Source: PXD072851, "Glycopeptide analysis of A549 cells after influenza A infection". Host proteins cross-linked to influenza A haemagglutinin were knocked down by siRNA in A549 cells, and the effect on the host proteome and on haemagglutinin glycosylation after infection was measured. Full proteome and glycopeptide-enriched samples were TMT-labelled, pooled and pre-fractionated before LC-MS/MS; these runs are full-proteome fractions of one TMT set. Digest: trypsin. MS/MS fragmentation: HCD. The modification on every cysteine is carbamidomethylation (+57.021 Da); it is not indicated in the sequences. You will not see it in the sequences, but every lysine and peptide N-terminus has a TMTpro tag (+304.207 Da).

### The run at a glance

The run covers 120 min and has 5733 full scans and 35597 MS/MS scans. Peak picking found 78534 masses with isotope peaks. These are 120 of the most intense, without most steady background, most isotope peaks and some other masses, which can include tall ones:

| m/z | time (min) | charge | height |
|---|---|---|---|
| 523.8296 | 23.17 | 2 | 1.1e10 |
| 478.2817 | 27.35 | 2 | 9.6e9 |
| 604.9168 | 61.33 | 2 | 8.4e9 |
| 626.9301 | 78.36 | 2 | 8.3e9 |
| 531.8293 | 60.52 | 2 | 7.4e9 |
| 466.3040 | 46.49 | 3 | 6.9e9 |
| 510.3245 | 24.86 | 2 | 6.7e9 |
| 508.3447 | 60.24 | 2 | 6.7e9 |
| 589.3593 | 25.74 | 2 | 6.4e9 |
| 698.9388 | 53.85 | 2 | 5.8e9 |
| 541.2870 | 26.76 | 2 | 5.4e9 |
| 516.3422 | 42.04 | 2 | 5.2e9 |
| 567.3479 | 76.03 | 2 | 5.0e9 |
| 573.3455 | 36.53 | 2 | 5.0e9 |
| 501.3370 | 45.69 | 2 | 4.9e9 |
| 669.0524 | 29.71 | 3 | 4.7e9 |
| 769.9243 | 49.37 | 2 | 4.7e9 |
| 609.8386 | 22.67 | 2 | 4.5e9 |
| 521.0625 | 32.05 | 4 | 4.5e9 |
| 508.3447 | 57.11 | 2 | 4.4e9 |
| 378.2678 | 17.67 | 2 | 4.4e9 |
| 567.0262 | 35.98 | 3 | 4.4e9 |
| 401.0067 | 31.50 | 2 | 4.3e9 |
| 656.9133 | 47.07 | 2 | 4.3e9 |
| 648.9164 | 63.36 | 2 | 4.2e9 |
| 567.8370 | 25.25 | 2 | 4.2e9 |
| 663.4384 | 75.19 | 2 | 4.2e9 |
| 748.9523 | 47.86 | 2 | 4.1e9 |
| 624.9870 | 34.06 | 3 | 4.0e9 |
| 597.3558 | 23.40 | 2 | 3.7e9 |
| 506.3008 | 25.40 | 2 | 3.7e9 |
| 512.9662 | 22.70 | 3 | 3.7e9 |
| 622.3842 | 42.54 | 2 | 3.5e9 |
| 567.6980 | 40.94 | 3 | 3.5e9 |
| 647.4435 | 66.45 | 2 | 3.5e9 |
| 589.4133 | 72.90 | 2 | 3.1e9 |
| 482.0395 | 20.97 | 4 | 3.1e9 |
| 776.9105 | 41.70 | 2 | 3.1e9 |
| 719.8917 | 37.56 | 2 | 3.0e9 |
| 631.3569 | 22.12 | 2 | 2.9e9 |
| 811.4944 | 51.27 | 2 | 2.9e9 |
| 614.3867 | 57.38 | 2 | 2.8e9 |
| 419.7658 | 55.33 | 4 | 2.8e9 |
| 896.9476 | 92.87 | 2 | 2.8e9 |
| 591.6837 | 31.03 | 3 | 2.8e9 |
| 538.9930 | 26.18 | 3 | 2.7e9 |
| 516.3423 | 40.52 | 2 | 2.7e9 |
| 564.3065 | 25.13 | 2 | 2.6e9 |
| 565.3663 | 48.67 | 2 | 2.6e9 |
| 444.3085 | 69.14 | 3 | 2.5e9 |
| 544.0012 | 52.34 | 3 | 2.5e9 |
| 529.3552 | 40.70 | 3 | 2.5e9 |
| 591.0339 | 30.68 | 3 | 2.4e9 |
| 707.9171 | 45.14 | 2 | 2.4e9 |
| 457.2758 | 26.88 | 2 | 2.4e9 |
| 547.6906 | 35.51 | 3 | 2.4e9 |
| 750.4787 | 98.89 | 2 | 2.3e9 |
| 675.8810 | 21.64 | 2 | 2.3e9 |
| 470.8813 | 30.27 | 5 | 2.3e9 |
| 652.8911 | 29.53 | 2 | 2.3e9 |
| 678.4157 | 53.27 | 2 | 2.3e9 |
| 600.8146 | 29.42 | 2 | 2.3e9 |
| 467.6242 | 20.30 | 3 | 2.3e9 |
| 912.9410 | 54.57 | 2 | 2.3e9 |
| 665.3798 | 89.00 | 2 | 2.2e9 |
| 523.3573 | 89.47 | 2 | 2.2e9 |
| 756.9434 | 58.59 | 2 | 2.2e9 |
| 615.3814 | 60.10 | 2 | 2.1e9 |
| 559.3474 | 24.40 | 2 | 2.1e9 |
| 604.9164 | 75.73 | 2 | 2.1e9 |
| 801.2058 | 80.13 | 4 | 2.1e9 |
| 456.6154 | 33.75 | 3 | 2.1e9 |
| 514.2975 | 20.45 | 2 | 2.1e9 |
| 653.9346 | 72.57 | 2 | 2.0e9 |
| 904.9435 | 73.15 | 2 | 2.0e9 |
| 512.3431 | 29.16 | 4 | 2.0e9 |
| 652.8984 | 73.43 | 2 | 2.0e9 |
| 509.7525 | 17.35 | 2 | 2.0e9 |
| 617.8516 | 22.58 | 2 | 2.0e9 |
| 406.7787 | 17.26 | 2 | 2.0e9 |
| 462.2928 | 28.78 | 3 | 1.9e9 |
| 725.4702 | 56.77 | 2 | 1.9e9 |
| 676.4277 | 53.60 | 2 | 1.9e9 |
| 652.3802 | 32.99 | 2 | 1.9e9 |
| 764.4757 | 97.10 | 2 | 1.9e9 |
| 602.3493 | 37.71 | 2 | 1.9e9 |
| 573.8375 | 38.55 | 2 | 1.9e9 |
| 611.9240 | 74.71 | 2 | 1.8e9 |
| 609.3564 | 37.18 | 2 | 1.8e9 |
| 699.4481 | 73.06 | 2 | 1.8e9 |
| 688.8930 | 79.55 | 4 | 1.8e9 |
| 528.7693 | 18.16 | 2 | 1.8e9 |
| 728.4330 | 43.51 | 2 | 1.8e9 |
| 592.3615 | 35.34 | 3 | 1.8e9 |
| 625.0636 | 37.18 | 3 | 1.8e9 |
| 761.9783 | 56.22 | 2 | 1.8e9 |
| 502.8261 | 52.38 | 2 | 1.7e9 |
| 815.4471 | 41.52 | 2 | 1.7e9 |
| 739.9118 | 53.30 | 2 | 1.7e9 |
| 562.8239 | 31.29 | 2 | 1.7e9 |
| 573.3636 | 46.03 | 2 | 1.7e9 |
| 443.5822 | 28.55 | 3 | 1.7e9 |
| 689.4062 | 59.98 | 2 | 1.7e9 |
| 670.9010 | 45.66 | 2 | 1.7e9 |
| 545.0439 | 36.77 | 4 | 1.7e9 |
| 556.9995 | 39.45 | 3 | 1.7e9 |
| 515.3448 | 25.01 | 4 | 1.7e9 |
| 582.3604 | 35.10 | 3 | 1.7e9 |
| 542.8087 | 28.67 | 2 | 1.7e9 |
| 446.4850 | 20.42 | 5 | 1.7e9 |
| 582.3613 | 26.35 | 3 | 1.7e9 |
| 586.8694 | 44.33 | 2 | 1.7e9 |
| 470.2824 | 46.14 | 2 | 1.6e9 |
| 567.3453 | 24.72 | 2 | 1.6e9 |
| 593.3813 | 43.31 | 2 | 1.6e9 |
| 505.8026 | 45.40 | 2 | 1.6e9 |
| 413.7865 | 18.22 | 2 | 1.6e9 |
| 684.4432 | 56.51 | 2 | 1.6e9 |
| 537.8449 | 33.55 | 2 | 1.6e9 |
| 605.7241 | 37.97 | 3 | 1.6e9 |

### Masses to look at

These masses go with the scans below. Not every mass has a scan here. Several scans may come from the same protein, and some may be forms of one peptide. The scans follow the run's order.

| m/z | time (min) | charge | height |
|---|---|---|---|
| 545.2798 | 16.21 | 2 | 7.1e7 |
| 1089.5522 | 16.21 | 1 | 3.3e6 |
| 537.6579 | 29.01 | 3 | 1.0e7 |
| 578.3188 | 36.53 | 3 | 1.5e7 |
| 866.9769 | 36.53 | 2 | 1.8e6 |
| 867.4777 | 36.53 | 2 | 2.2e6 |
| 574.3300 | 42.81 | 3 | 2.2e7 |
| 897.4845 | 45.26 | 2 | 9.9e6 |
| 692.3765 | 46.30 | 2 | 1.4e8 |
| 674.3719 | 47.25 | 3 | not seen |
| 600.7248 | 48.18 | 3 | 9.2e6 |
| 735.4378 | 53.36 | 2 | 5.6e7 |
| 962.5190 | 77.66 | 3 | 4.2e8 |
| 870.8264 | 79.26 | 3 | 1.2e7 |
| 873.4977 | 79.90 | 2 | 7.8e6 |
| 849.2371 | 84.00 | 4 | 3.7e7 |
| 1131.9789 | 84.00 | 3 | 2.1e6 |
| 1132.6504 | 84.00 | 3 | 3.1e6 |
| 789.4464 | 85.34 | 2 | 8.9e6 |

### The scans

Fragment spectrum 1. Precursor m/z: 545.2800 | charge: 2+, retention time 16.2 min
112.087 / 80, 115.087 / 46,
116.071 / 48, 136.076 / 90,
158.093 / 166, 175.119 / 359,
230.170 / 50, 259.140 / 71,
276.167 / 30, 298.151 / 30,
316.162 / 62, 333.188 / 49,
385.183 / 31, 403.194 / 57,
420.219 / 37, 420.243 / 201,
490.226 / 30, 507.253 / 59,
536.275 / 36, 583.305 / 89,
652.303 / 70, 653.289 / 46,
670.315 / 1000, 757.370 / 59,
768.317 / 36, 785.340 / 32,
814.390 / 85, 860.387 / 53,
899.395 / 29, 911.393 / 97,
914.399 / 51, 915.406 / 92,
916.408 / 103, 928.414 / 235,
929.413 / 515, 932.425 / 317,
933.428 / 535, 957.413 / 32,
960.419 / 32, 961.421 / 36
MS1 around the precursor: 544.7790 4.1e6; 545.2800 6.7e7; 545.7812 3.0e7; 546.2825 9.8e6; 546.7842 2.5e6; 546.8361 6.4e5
Putative IDs:
1. DYSSGTR | firm, 99%
Protein: Golgin subfamily A member 7 (GOLGA7, Q7Z5G4)
Labelled peaks:
ion	m/z
imm R-NH3	112.087
imm Y	136.076
y1-NH3	158.093
y1	175.119
y2-NH3	259.140
y2	276.167
y3-NH3	316.162
y3	333.188
y4-NH3	403.194
y4	420.219
b1	420.243
y5-NH3	490.226
y5	507.253
precursor-H2O++	536.275
b2	583.305
y6-H2O	652.303
y6-NH3	653.289
y6	670.315
b4	757.370
b5	814.390

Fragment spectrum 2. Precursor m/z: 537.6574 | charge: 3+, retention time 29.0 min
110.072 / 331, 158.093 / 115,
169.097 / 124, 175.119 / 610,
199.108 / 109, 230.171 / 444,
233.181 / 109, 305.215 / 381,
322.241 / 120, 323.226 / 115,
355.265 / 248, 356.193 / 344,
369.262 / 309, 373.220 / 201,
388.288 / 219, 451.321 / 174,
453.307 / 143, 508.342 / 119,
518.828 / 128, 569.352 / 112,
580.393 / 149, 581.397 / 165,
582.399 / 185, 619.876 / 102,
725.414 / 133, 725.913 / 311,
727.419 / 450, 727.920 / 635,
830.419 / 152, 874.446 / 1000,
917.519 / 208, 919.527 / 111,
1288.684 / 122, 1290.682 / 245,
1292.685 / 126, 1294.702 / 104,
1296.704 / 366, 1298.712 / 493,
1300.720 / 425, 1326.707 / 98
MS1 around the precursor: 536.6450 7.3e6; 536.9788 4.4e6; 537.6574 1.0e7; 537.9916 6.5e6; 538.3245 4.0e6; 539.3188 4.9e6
Putative IDs:
1. KPAMTTPTR | firm, 99%
Protein: Protein SCAF11 (SCAF11, Q99590)
Labelled peaks:
ion	m/z
y1-NH3	158.093
y1	175.119
tag ion	305.215
y3-NH3	356.193
b1++	369.262
y3	373.220
b3++	453.307
b4++	518.828
b5++	569.352
b6++	619.876
y8	874.446

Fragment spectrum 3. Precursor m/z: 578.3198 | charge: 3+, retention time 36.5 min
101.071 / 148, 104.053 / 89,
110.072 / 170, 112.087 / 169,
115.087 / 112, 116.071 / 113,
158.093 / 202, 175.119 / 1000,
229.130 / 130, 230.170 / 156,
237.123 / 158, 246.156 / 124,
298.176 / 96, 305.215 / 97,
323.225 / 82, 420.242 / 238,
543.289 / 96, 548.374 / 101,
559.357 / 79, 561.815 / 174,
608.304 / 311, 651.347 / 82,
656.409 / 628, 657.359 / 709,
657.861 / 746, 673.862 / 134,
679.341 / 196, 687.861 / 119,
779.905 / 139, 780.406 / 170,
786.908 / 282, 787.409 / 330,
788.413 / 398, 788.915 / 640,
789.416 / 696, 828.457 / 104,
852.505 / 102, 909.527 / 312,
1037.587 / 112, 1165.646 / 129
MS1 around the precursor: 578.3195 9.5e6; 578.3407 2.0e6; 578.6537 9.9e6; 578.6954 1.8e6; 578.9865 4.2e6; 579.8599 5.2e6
Putative IDs:
1. DMGAQGGRPSLIAR | firm, 99%
Protein: Chromobox protein homolog 8 (CBX8, Q9HC52)
Labelled peaks:
ion	m/z
imm Q	101.071
imm M	104.053
imm R-NH3	112.087
y1-NH3	158.093
y1	175.119
y2-NH3	229.130
y2	246.156
int(PSL)	298.176
tag ion	305.215
b1	420.242
y5	559.357
b3	608.304
a4	651.347
y6	656.409
y13++	657.359
y13++ M+1	657.861
b4	679.341
b11++	687.861
y8-NH3	852.505
y9-NH3	909.527
y10-NH3	1037.587
y12-NH3	1165.646

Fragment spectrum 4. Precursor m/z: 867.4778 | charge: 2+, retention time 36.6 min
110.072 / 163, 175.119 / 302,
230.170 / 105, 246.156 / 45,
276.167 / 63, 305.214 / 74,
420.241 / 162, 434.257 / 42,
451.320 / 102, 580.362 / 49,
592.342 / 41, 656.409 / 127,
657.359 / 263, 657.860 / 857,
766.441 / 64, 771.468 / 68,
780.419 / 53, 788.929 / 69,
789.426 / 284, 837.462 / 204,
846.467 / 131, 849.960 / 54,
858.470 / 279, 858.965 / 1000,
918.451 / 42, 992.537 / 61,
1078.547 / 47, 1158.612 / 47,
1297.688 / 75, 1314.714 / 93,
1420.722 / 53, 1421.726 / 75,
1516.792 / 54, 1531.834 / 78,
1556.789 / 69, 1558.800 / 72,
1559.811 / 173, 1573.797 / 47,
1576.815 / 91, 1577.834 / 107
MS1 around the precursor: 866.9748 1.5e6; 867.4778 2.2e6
Putative IDs:
1. DMGAQGGRPSLIAR with an M+1 precursor | fair, 65%
2. DMGAQ[Deamidated]GGRPSLIAR | speculative, 10%
The 1 Da shift has two readings: isotope or deamidation.
Protein: Chromobox protein homolog 8 (CBX8, Q9HC52), if the peptide is right
Labelled peaks for the leading candidate:
ion	m/z
y1	175.119
y2	246.156
tag ion	305.214
b1	420.241
y6	656.409
y13++	657.359
y13++ M+1	657.860
precursor-NH3++	858.470
precursor-NH3++ M+1	858.965

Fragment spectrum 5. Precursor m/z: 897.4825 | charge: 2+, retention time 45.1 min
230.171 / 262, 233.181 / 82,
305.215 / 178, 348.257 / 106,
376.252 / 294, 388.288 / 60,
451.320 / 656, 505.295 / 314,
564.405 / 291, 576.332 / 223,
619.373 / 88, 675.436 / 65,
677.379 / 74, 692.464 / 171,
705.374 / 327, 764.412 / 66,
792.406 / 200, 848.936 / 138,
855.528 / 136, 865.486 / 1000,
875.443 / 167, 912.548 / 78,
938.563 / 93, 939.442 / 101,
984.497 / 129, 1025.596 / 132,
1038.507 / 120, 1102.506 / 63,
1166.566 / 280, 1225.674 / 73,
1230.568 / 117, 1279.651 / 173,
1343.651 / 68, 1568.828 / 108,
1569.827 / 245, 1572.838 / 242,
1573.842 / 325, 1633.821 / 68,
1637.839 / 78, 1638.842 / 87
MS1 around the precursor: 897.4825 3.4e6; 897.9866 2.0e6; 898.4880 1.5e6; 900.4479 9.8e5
Putative IDs:
1. AEAESM[Oxidation]YQIK | firm, 99%
Protein: Keratin, type II cytoskeletal 8 (KRT8, P05787) (or a close relative)
Labelled peaks:
ion	m/z
tag ion	305.215
a1	348.257
b1	376.252
y1	451.320
b2	505.295
y2	564.405
b3	576.332
y3-NH3	675.436
a4	677.379
y3	692.464
b4	705.374
a5	764.412
b5	792.406
y4	855.528
precursor-CH4SO++	865.486
b6-CH4SO	875.443
y5-CH4SO	938.563
b6	939.442
y6-CH4SO	1025.596
b7-CH4SO	1038.507
b7	1102.506
b8-CH4SO	1166.566
y8-CH4SO	1225.674
b8	1230.568
b9-CH4SO	1279.651
b9	1343.651

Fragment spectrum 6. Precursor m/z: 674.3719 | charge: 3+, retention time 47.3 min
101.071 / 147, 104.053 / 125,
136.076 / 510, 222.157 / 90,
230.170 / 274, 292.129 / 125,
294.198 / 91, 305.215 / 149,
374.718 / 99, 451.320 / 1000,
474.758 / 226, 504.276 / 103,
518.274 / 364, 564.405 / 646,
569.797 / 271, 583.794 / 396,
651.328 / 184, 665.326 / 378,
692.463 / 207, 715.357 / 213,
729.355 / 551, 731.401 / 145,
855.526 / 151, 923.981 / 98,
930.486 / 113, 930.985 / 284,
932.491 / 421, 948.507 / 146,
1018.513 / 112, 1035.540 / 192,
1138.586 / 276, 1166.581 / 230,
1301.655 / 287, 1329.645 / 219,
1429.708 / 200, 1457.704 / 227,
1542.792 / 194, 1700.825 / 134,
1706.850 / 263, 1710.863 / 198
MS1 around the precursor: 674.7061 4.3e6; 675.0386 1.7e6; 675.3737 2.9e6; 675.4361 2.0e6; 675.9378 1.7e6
Relative to scan 5, this peptide measures about 227.14 Da heavier. Shared peaks include that scan's y1, y2, y3 and y4. Shifted by that mass: scan 5's b6 to 1166.581 (b8 here), b7 to 1329.645 (b9 here), b8 to 1457.704 (b10 here).
Putative IDs:
1. SRAEAESMYQIK | firm, 99%
Protein: Keratin, type II cytoskeletal 8 (KRT8, P05787) (or a close relative)
Labelled peaks:
ion	m/z
imm Q	101.071
imm M	104.053
imm Y	136.076
int(YQ)	292.129
tag ion	305.215
b4++	374.718
y1	451.320
b6++	474.758
b7++	518.274
y2	564.405
b8++	583.794
b9++	665.326
y3	692.463
b10++	729.355
b4-NH3	731.401
y4	855.526
b6	948.507
b7-NH3	1018.513
b7	1035.540
a8	1138.586
b8	1166.581
a9	1301.655
b9	1329.645
a10	1429.708
b10	1457.704

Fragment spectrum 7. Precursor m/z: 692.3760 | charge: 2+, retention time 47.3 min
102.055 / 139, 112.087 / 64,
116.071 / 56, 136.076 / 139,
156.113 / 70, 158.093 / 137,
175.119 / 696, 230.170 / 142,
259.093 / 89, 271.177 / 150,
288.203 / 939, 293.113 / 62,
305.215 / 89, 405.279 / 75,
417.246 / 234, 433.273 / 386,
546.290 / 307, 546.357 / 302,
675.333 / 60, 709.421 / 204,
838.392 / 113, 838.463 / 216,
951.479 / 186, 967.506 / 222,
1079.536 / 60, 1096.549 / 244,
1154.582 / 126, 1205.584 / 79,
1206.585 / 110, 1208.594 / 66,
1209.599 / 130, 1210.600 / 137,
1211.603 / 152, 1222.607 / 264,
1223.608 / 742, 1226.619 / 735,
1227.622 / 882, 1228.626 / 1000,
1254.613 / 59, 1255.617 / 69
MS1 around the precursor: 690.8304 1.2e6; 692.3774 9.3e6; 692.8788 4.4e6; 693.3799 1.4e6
Putative IDs:
1. QLYEEEIR | firm, 99%
Protein: Keratin, type II cytoskeletal 8 (KRT8, P05787) (or a close relative)
Labelled peaks:
ion	m/z
imm E	102.055
imm R-NH3	112.087
imm Y	136.076
y1-NH3	158.093
y1	175.119
int(EE)	259.093
y2-NH3	271.177
y2	288.203
int(YE)	293.113
tag ion	305.215
a1	405.279
y3	417.246
b1	433.273
y4	546.290
b2	546.357
y5	675.333
b3	709.421
y6	838.392
b4	838.463
y7	951.479
b5	967.506
b6	1096.549

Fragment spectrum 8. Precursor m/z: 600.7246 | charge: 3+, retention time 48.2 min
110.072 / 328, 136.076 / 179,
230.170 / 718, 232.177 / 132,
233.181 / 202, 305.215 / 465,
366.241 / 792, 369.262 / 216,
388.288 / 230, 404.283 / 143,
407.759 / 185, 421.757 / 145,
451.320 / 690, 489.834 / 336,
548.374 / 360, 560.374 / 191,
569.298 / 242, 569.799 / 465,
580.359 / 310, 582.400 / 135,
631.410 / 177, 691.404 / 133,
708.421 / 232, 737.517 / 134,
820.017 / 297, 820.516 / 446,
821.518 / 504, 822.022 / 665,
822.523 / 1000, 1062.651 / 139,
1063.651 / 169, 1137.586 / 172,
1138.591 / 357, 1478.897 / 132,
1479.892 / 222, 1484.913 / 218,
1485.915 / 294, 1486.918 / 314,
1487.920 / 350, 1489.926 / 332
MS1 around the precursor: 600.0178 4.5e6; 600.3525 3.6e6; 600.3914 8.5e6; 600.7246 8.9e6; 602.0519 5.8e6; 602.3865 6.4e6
Putative IDs:
1. KLQIQEK with an M+1 precursor | tentative, 50%
2. KLQLQEK with an M+1 precursor | tentative, 50%
I/L variants: identical fragment masses.
Protein: Protein SCAF11 (SCAF11, Q99590) (or a close relative)
Labelled peaks for the leading candidate:
ion	m/z
tag ion	305.215
b1++	369.262
y1	451.320
b3++	489.834
y2	580.359
y3	708.421
b1	737.517
y6	1062.651
y6 M+1	1063.651

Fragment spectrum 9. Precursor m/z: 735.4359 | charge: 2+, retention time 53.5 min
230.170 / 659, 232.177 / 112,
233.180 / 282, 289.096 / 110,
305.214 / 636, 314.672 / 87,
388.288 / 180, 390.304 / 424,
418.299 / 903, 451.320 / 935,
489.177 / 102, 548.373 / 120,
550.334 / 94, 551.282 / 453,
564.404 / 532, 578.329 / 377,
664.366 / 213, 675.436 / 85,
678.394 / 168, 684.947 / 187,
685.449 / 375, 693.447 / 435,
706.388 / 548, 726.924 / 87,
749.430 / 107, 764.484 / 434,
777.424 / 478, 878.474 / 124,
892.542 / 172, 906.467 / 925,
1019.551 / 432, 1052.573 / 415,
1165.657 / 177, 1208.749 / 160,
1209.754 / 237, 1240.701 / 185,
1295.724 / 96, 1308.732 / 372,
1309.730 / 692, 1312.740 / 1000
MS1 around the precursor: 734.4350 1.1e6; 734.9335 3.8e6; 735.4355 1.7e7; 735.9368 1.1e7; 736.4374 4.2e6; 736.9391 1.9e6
Putative IDs:
1. LCQAELK | firm, 99%
Protein: Protein S100-A3 (S100A3, P33764)
Labelled peaks:
ion	m/z
int(CQ)	289.096
tag ion	305.214
a1	390.304
b1	418.299
y1	451.320
int(CQAE)	489.177
a2	550.334
y2	564.404
b2	578.329
y3-H2O	675.436
a3	678.394
y3	693.447
b3	706.388
precursor-NH3++	726.924
a4	749.430
y4	764.484
b4	777.424
a5	878.474
y5	892.542
b5	906.467
b6	1019.551
y6	1052.573

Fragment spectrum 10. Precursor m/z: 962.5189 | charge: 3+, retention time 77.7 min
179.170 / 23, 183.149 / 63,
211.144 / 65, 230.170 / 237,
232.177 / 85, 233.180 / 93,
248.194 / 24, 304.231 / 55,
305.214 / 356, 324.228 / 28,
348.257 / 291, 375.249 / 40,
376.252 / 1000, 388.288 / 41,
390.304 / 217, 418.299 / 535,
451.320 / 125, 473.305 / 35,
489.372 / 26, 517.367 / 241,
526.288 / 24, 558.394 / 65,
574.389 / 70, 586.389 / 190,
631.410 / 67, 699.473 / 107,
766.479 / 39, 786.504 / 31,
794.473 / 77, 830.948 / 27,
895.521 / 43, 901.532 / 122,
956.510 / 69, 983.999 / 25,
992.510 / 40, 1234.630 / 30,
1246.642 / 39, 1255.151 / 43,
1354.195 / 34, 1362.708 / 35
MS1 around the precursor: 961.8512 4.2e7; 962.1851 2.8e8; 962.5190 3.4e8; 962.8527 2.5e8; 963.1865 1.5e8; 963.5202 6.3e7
Putative IDs: no reliable match

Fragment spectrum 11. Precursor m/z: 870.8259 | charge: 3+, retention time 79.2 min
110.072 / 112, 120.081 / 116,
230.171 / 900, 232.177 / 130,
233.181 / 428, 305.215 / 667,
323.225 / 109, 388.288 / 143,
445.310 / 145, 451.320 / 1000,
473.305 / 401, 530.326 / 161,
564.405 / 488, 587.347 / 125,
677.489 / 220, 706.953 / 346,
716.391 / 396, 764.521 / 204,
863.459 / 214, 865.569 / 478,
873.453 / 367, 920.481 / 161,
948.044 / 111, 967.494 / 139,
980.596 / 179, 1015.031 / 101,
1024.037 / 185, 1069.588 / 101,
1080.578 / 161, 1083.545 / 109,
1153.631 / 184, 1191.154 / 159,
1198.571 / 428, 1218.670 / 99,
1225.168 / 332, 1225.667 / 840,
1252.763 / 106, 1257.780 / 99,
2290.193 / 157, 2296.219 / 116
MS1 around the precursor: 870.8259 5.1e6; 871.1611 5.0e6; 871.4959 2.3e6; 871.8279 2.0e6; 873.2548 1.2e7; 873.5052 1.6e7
Putative IDs:
1. PAGGEFGYDKDTSLLK | firm, 99%
Protein: Death-associated protein kinase 1 (DAPK1, P53355)
Labelled peaks:
ion	m/z
imm F	120.081
tag ion	305.215
a2	445.310
y1	451.320
b2	473.305
b3	530.326
y2	564.405
b4	587.347
y3	677.489
y7++	706.953
b5	716.391
y4	764.521
b6	863.459
y5	865.569
b11++	873.453
b7	920.481
y11++	948.044
b13++	967.494
y6	980.596
b14-H2O++	1015.031
b14++	1024.037
y14++	1069.588
b15++	1080.578
b8	1083.545
b9	1198.571

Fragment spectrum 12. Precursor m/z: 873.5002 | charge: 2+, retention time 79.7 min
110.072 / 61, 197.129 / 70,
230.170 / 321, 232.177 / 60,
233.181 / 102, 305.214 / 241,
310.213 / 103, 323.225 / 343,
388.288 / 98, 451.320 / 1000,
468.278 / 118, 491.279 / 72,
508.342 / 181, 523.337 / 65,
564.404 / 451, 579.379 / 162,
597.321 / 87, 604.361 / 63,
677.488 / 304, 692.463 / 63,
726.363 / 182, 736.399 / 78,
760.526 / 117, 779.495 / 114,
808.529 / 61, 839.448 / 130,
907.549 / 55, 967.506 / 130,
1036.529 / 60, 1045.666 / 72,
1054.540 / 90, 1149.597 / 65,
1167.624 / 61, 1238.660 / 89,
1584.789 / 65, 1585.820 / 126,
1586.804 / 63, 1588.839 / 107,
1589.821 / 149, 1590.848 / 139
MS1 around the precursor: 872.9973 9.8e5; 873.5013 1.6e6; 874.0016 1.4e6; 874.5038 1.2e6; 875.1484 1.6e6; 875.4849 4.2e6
Putative IDs:
1. YEELQSLAGK | firm, 99%
Protein: Keratin, type II cytoskeletal 8 (KRT8, P05787) (or a close relative)
Labelled peaks:
ion	m/z
tag ion	305.214
y1	451.320
b1	468.278
y2	508.342
y3	579.379
b2	597.321
y4	692.463
b3	726.363
y5	779.495
b4	839.448
y6	907.549
b5	967.506
b6-H2O	1036.529
b6	1054.540
b7	1167.624
b8	1238.660

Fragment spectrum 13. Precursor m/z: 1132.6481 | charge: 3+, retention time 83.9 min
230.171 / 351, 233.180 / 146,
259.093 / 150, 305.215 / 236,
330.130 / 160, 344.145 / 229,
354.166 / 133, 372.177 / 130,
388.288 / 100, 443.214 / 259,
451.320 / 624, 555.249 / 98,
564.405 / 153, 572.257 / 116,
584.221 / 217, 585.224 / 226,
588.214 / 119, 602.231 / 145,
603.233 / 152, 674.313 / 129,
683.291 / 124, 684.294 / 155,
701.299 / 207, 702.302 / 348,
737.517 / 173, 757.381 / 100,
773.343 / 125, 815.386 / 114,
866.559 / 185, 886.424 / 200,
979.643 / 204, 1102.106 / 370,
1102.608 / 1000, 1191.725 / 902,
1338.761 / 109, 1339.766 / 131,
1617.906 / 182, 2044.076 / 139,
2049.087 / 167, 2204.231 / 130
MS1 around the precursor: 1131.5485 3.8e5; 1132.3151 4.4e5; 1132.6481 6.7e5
Putative IDs:
1. KELPDPSQRPLGEPSAGLGEYLK with an M+2 precursor | good, 90%
Protein: Chromobox protein homolog 8 (CBX8, Q9HC52)
Labelled peaks:
ion	m/z
tag ion	305.215
y1	451.320
y2	564.405
b1	737.517
b2	866.559
b3	979.643
y18++	1102.106
y18++ M+1	1102.608
b5	1191.725
y10	1338.761
y10 M+1	1339.766

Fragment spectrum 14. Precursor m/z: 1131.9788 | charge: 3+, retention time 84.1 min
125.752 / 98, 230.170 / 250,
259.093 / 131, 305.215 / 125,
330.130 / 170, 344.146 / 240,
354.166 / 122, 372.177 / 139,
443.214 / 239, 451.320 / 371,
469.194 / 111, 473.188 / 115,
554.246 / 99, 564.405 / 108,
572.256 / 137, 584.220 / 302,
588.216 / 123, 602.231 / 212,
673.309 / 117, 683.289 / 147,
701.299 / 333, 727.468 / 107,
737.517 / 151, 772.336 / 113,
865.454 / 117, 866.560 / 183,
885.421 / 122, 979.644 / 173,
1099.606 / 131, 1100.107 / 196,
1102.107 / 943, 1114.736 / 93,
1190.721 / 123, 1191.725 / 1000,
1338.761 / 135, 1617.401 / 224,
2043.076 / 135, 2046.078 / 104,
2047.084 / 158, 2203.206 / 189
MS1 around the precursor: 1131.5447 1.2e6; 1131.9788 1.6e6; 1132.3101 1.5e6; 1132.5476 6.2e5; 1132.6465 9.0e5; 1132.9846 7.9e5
Putative IDs:
1. KELPDPSQRPLGEPSAGLGEYLK | good, 90%
Protein: Chromobox protein homolog 8 (CBX8, Q9HC52)
Labelled peaks:
ion	m/z
tag ion	305.215
y1	451.320
y2	564.405
y3	727.468
b1	737.517
b2	866.560
b3	979.644
y18++	1102.107
b5	1191.725
y10	1338.761
y18	2203.206

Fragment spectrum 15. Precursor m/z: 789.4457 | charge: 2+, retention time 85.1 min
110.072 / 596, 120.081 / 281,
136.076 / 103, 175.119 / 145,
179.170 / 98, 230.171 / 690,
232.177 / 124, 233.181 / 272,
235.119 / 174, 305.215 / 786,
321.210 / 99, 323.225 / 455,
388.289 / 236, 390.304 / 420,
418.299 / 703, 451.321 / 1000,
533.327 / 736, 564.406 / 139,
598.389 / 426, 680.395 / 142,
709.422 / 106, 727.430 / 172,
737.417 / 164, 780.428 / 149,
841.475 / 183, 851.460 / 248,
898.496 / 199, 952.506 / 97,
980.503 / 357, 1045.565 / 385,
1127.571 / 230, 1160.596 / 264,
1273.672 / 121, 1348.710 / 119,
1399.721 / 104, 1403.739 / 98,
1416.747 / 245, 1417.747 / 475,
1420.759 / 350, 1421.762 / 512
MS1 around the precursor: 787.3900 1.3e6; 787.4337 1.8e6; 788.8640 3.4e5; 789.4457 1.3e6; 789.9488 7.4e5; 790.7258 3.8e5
Putative IDs:
1. IDFGNEFK | firm, 99%
Protein: Death-associated protein kinase 1 (DAPK1, P53355)
Labelled peaks:
ion	m/z
imm F	120.081
tag ion	305.215
a1	390.304
b1	418.299
y1	451.321
b2	533.327
y2	598.389
b3	680.395
y3-H2O	709.422
y3	727.430
b4	737.417
y4	841.475
b5	851.460
y5	898.496
a6	952.506
b6	980.503
y6	1045.565
b7	1127.571
y7	1160.596

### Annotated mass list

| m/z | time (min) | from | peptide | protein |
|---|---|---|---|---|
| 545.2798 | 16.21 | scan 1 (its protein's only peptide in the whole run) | DYSSGTR | GOLGA7 (rests on one peptide) |
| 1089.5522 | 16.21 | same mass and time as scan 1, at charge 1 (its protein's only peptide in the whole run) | DYSSGTR | GOLGA7 (rests on one peptide) |
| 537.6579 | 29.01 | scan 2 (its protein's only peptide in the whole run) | KPAMTTPTR | SCAF11 (rests on one peptide) |
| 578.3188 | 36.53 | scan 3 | DMGAQGGRPSLIAR | CBX8 |
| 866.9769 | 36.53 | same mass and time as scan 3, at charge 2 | DMGAQGGRPSLIAR | CBX8 |
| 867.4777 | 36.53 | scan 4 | DMGAQGGRPSLIAR with an M+1 precursor (uncertain) | CBX8, if the peptide is right |
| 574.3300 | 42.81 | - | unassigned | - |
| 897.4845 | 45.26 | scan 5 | AEAESM[Oxidation]YQIK | KRT8 (or a close relative) |
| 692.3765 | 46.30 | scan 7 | QLYEEEIR | KRT8 (or a close relative) |
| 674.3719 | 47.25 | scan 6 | SRAEAESMYQIK | KRT8 (or a close relative) |
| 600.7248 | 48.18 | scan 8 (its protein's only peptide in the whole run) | KLQIQEK with an M+1 precursor (I or L uncertain) | SCAF11 (or a close relative) (rests on one peptide) |
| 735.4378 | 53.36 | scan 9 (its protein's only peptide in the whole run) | LCQAELK | S100A3 (rests on one peptide) |
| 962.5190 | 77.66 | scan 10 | unassigned | - |
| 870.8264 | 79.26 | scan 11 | PAGGEFGYDKDTSLLK | DAPK1 |
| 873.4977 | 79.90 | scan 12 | YEELQSLAGK | KRT8 (or a close relative) |
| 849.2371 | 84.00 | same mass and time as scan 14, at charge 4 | KELPDPSQRPLGEPSAGLGEYLK | CBX8 |
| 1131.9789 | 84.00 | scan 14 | KELPDPSQRPLGEPSAGLGEYLK | CBX8 |
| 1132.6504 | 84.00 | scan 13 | KELPDPSQRPLGEPSAGLGEYLK with an M+2 precursor | CBX8 |
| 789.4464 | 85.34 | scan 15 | IDFGNEFK | DAPK1 |

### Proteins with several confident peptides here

- Scans 2 and 8: 2 peptides of Protein SCAF11 (SCAF11, Q99590). These scans cover residues 313-321 and 1376-1382 of its 1463 residues. 1 of the peptides could also come from a close relative.
- Scans 3, 13 and 14: 2 peptides of Chromobox protein homolog 8 (CBX8, Q9HC52). These scans cover residues 205-227 and 323-336 of its 389 residues. Scan 4 may belong here too.
- Scans 5, 6, 7 and 12: 4 peptides of Keratin, type II cytoskeletal 8 (KRT8, P05787). These scans cover residues 226-233 and 274-295 of its 483 residues.
- Scans 11 and 15: 2 peptides of Death-associated protein kinase 1 (DAPK1, P53355). These scans cover residues 168-175 and 897-912 of its 1430 residues.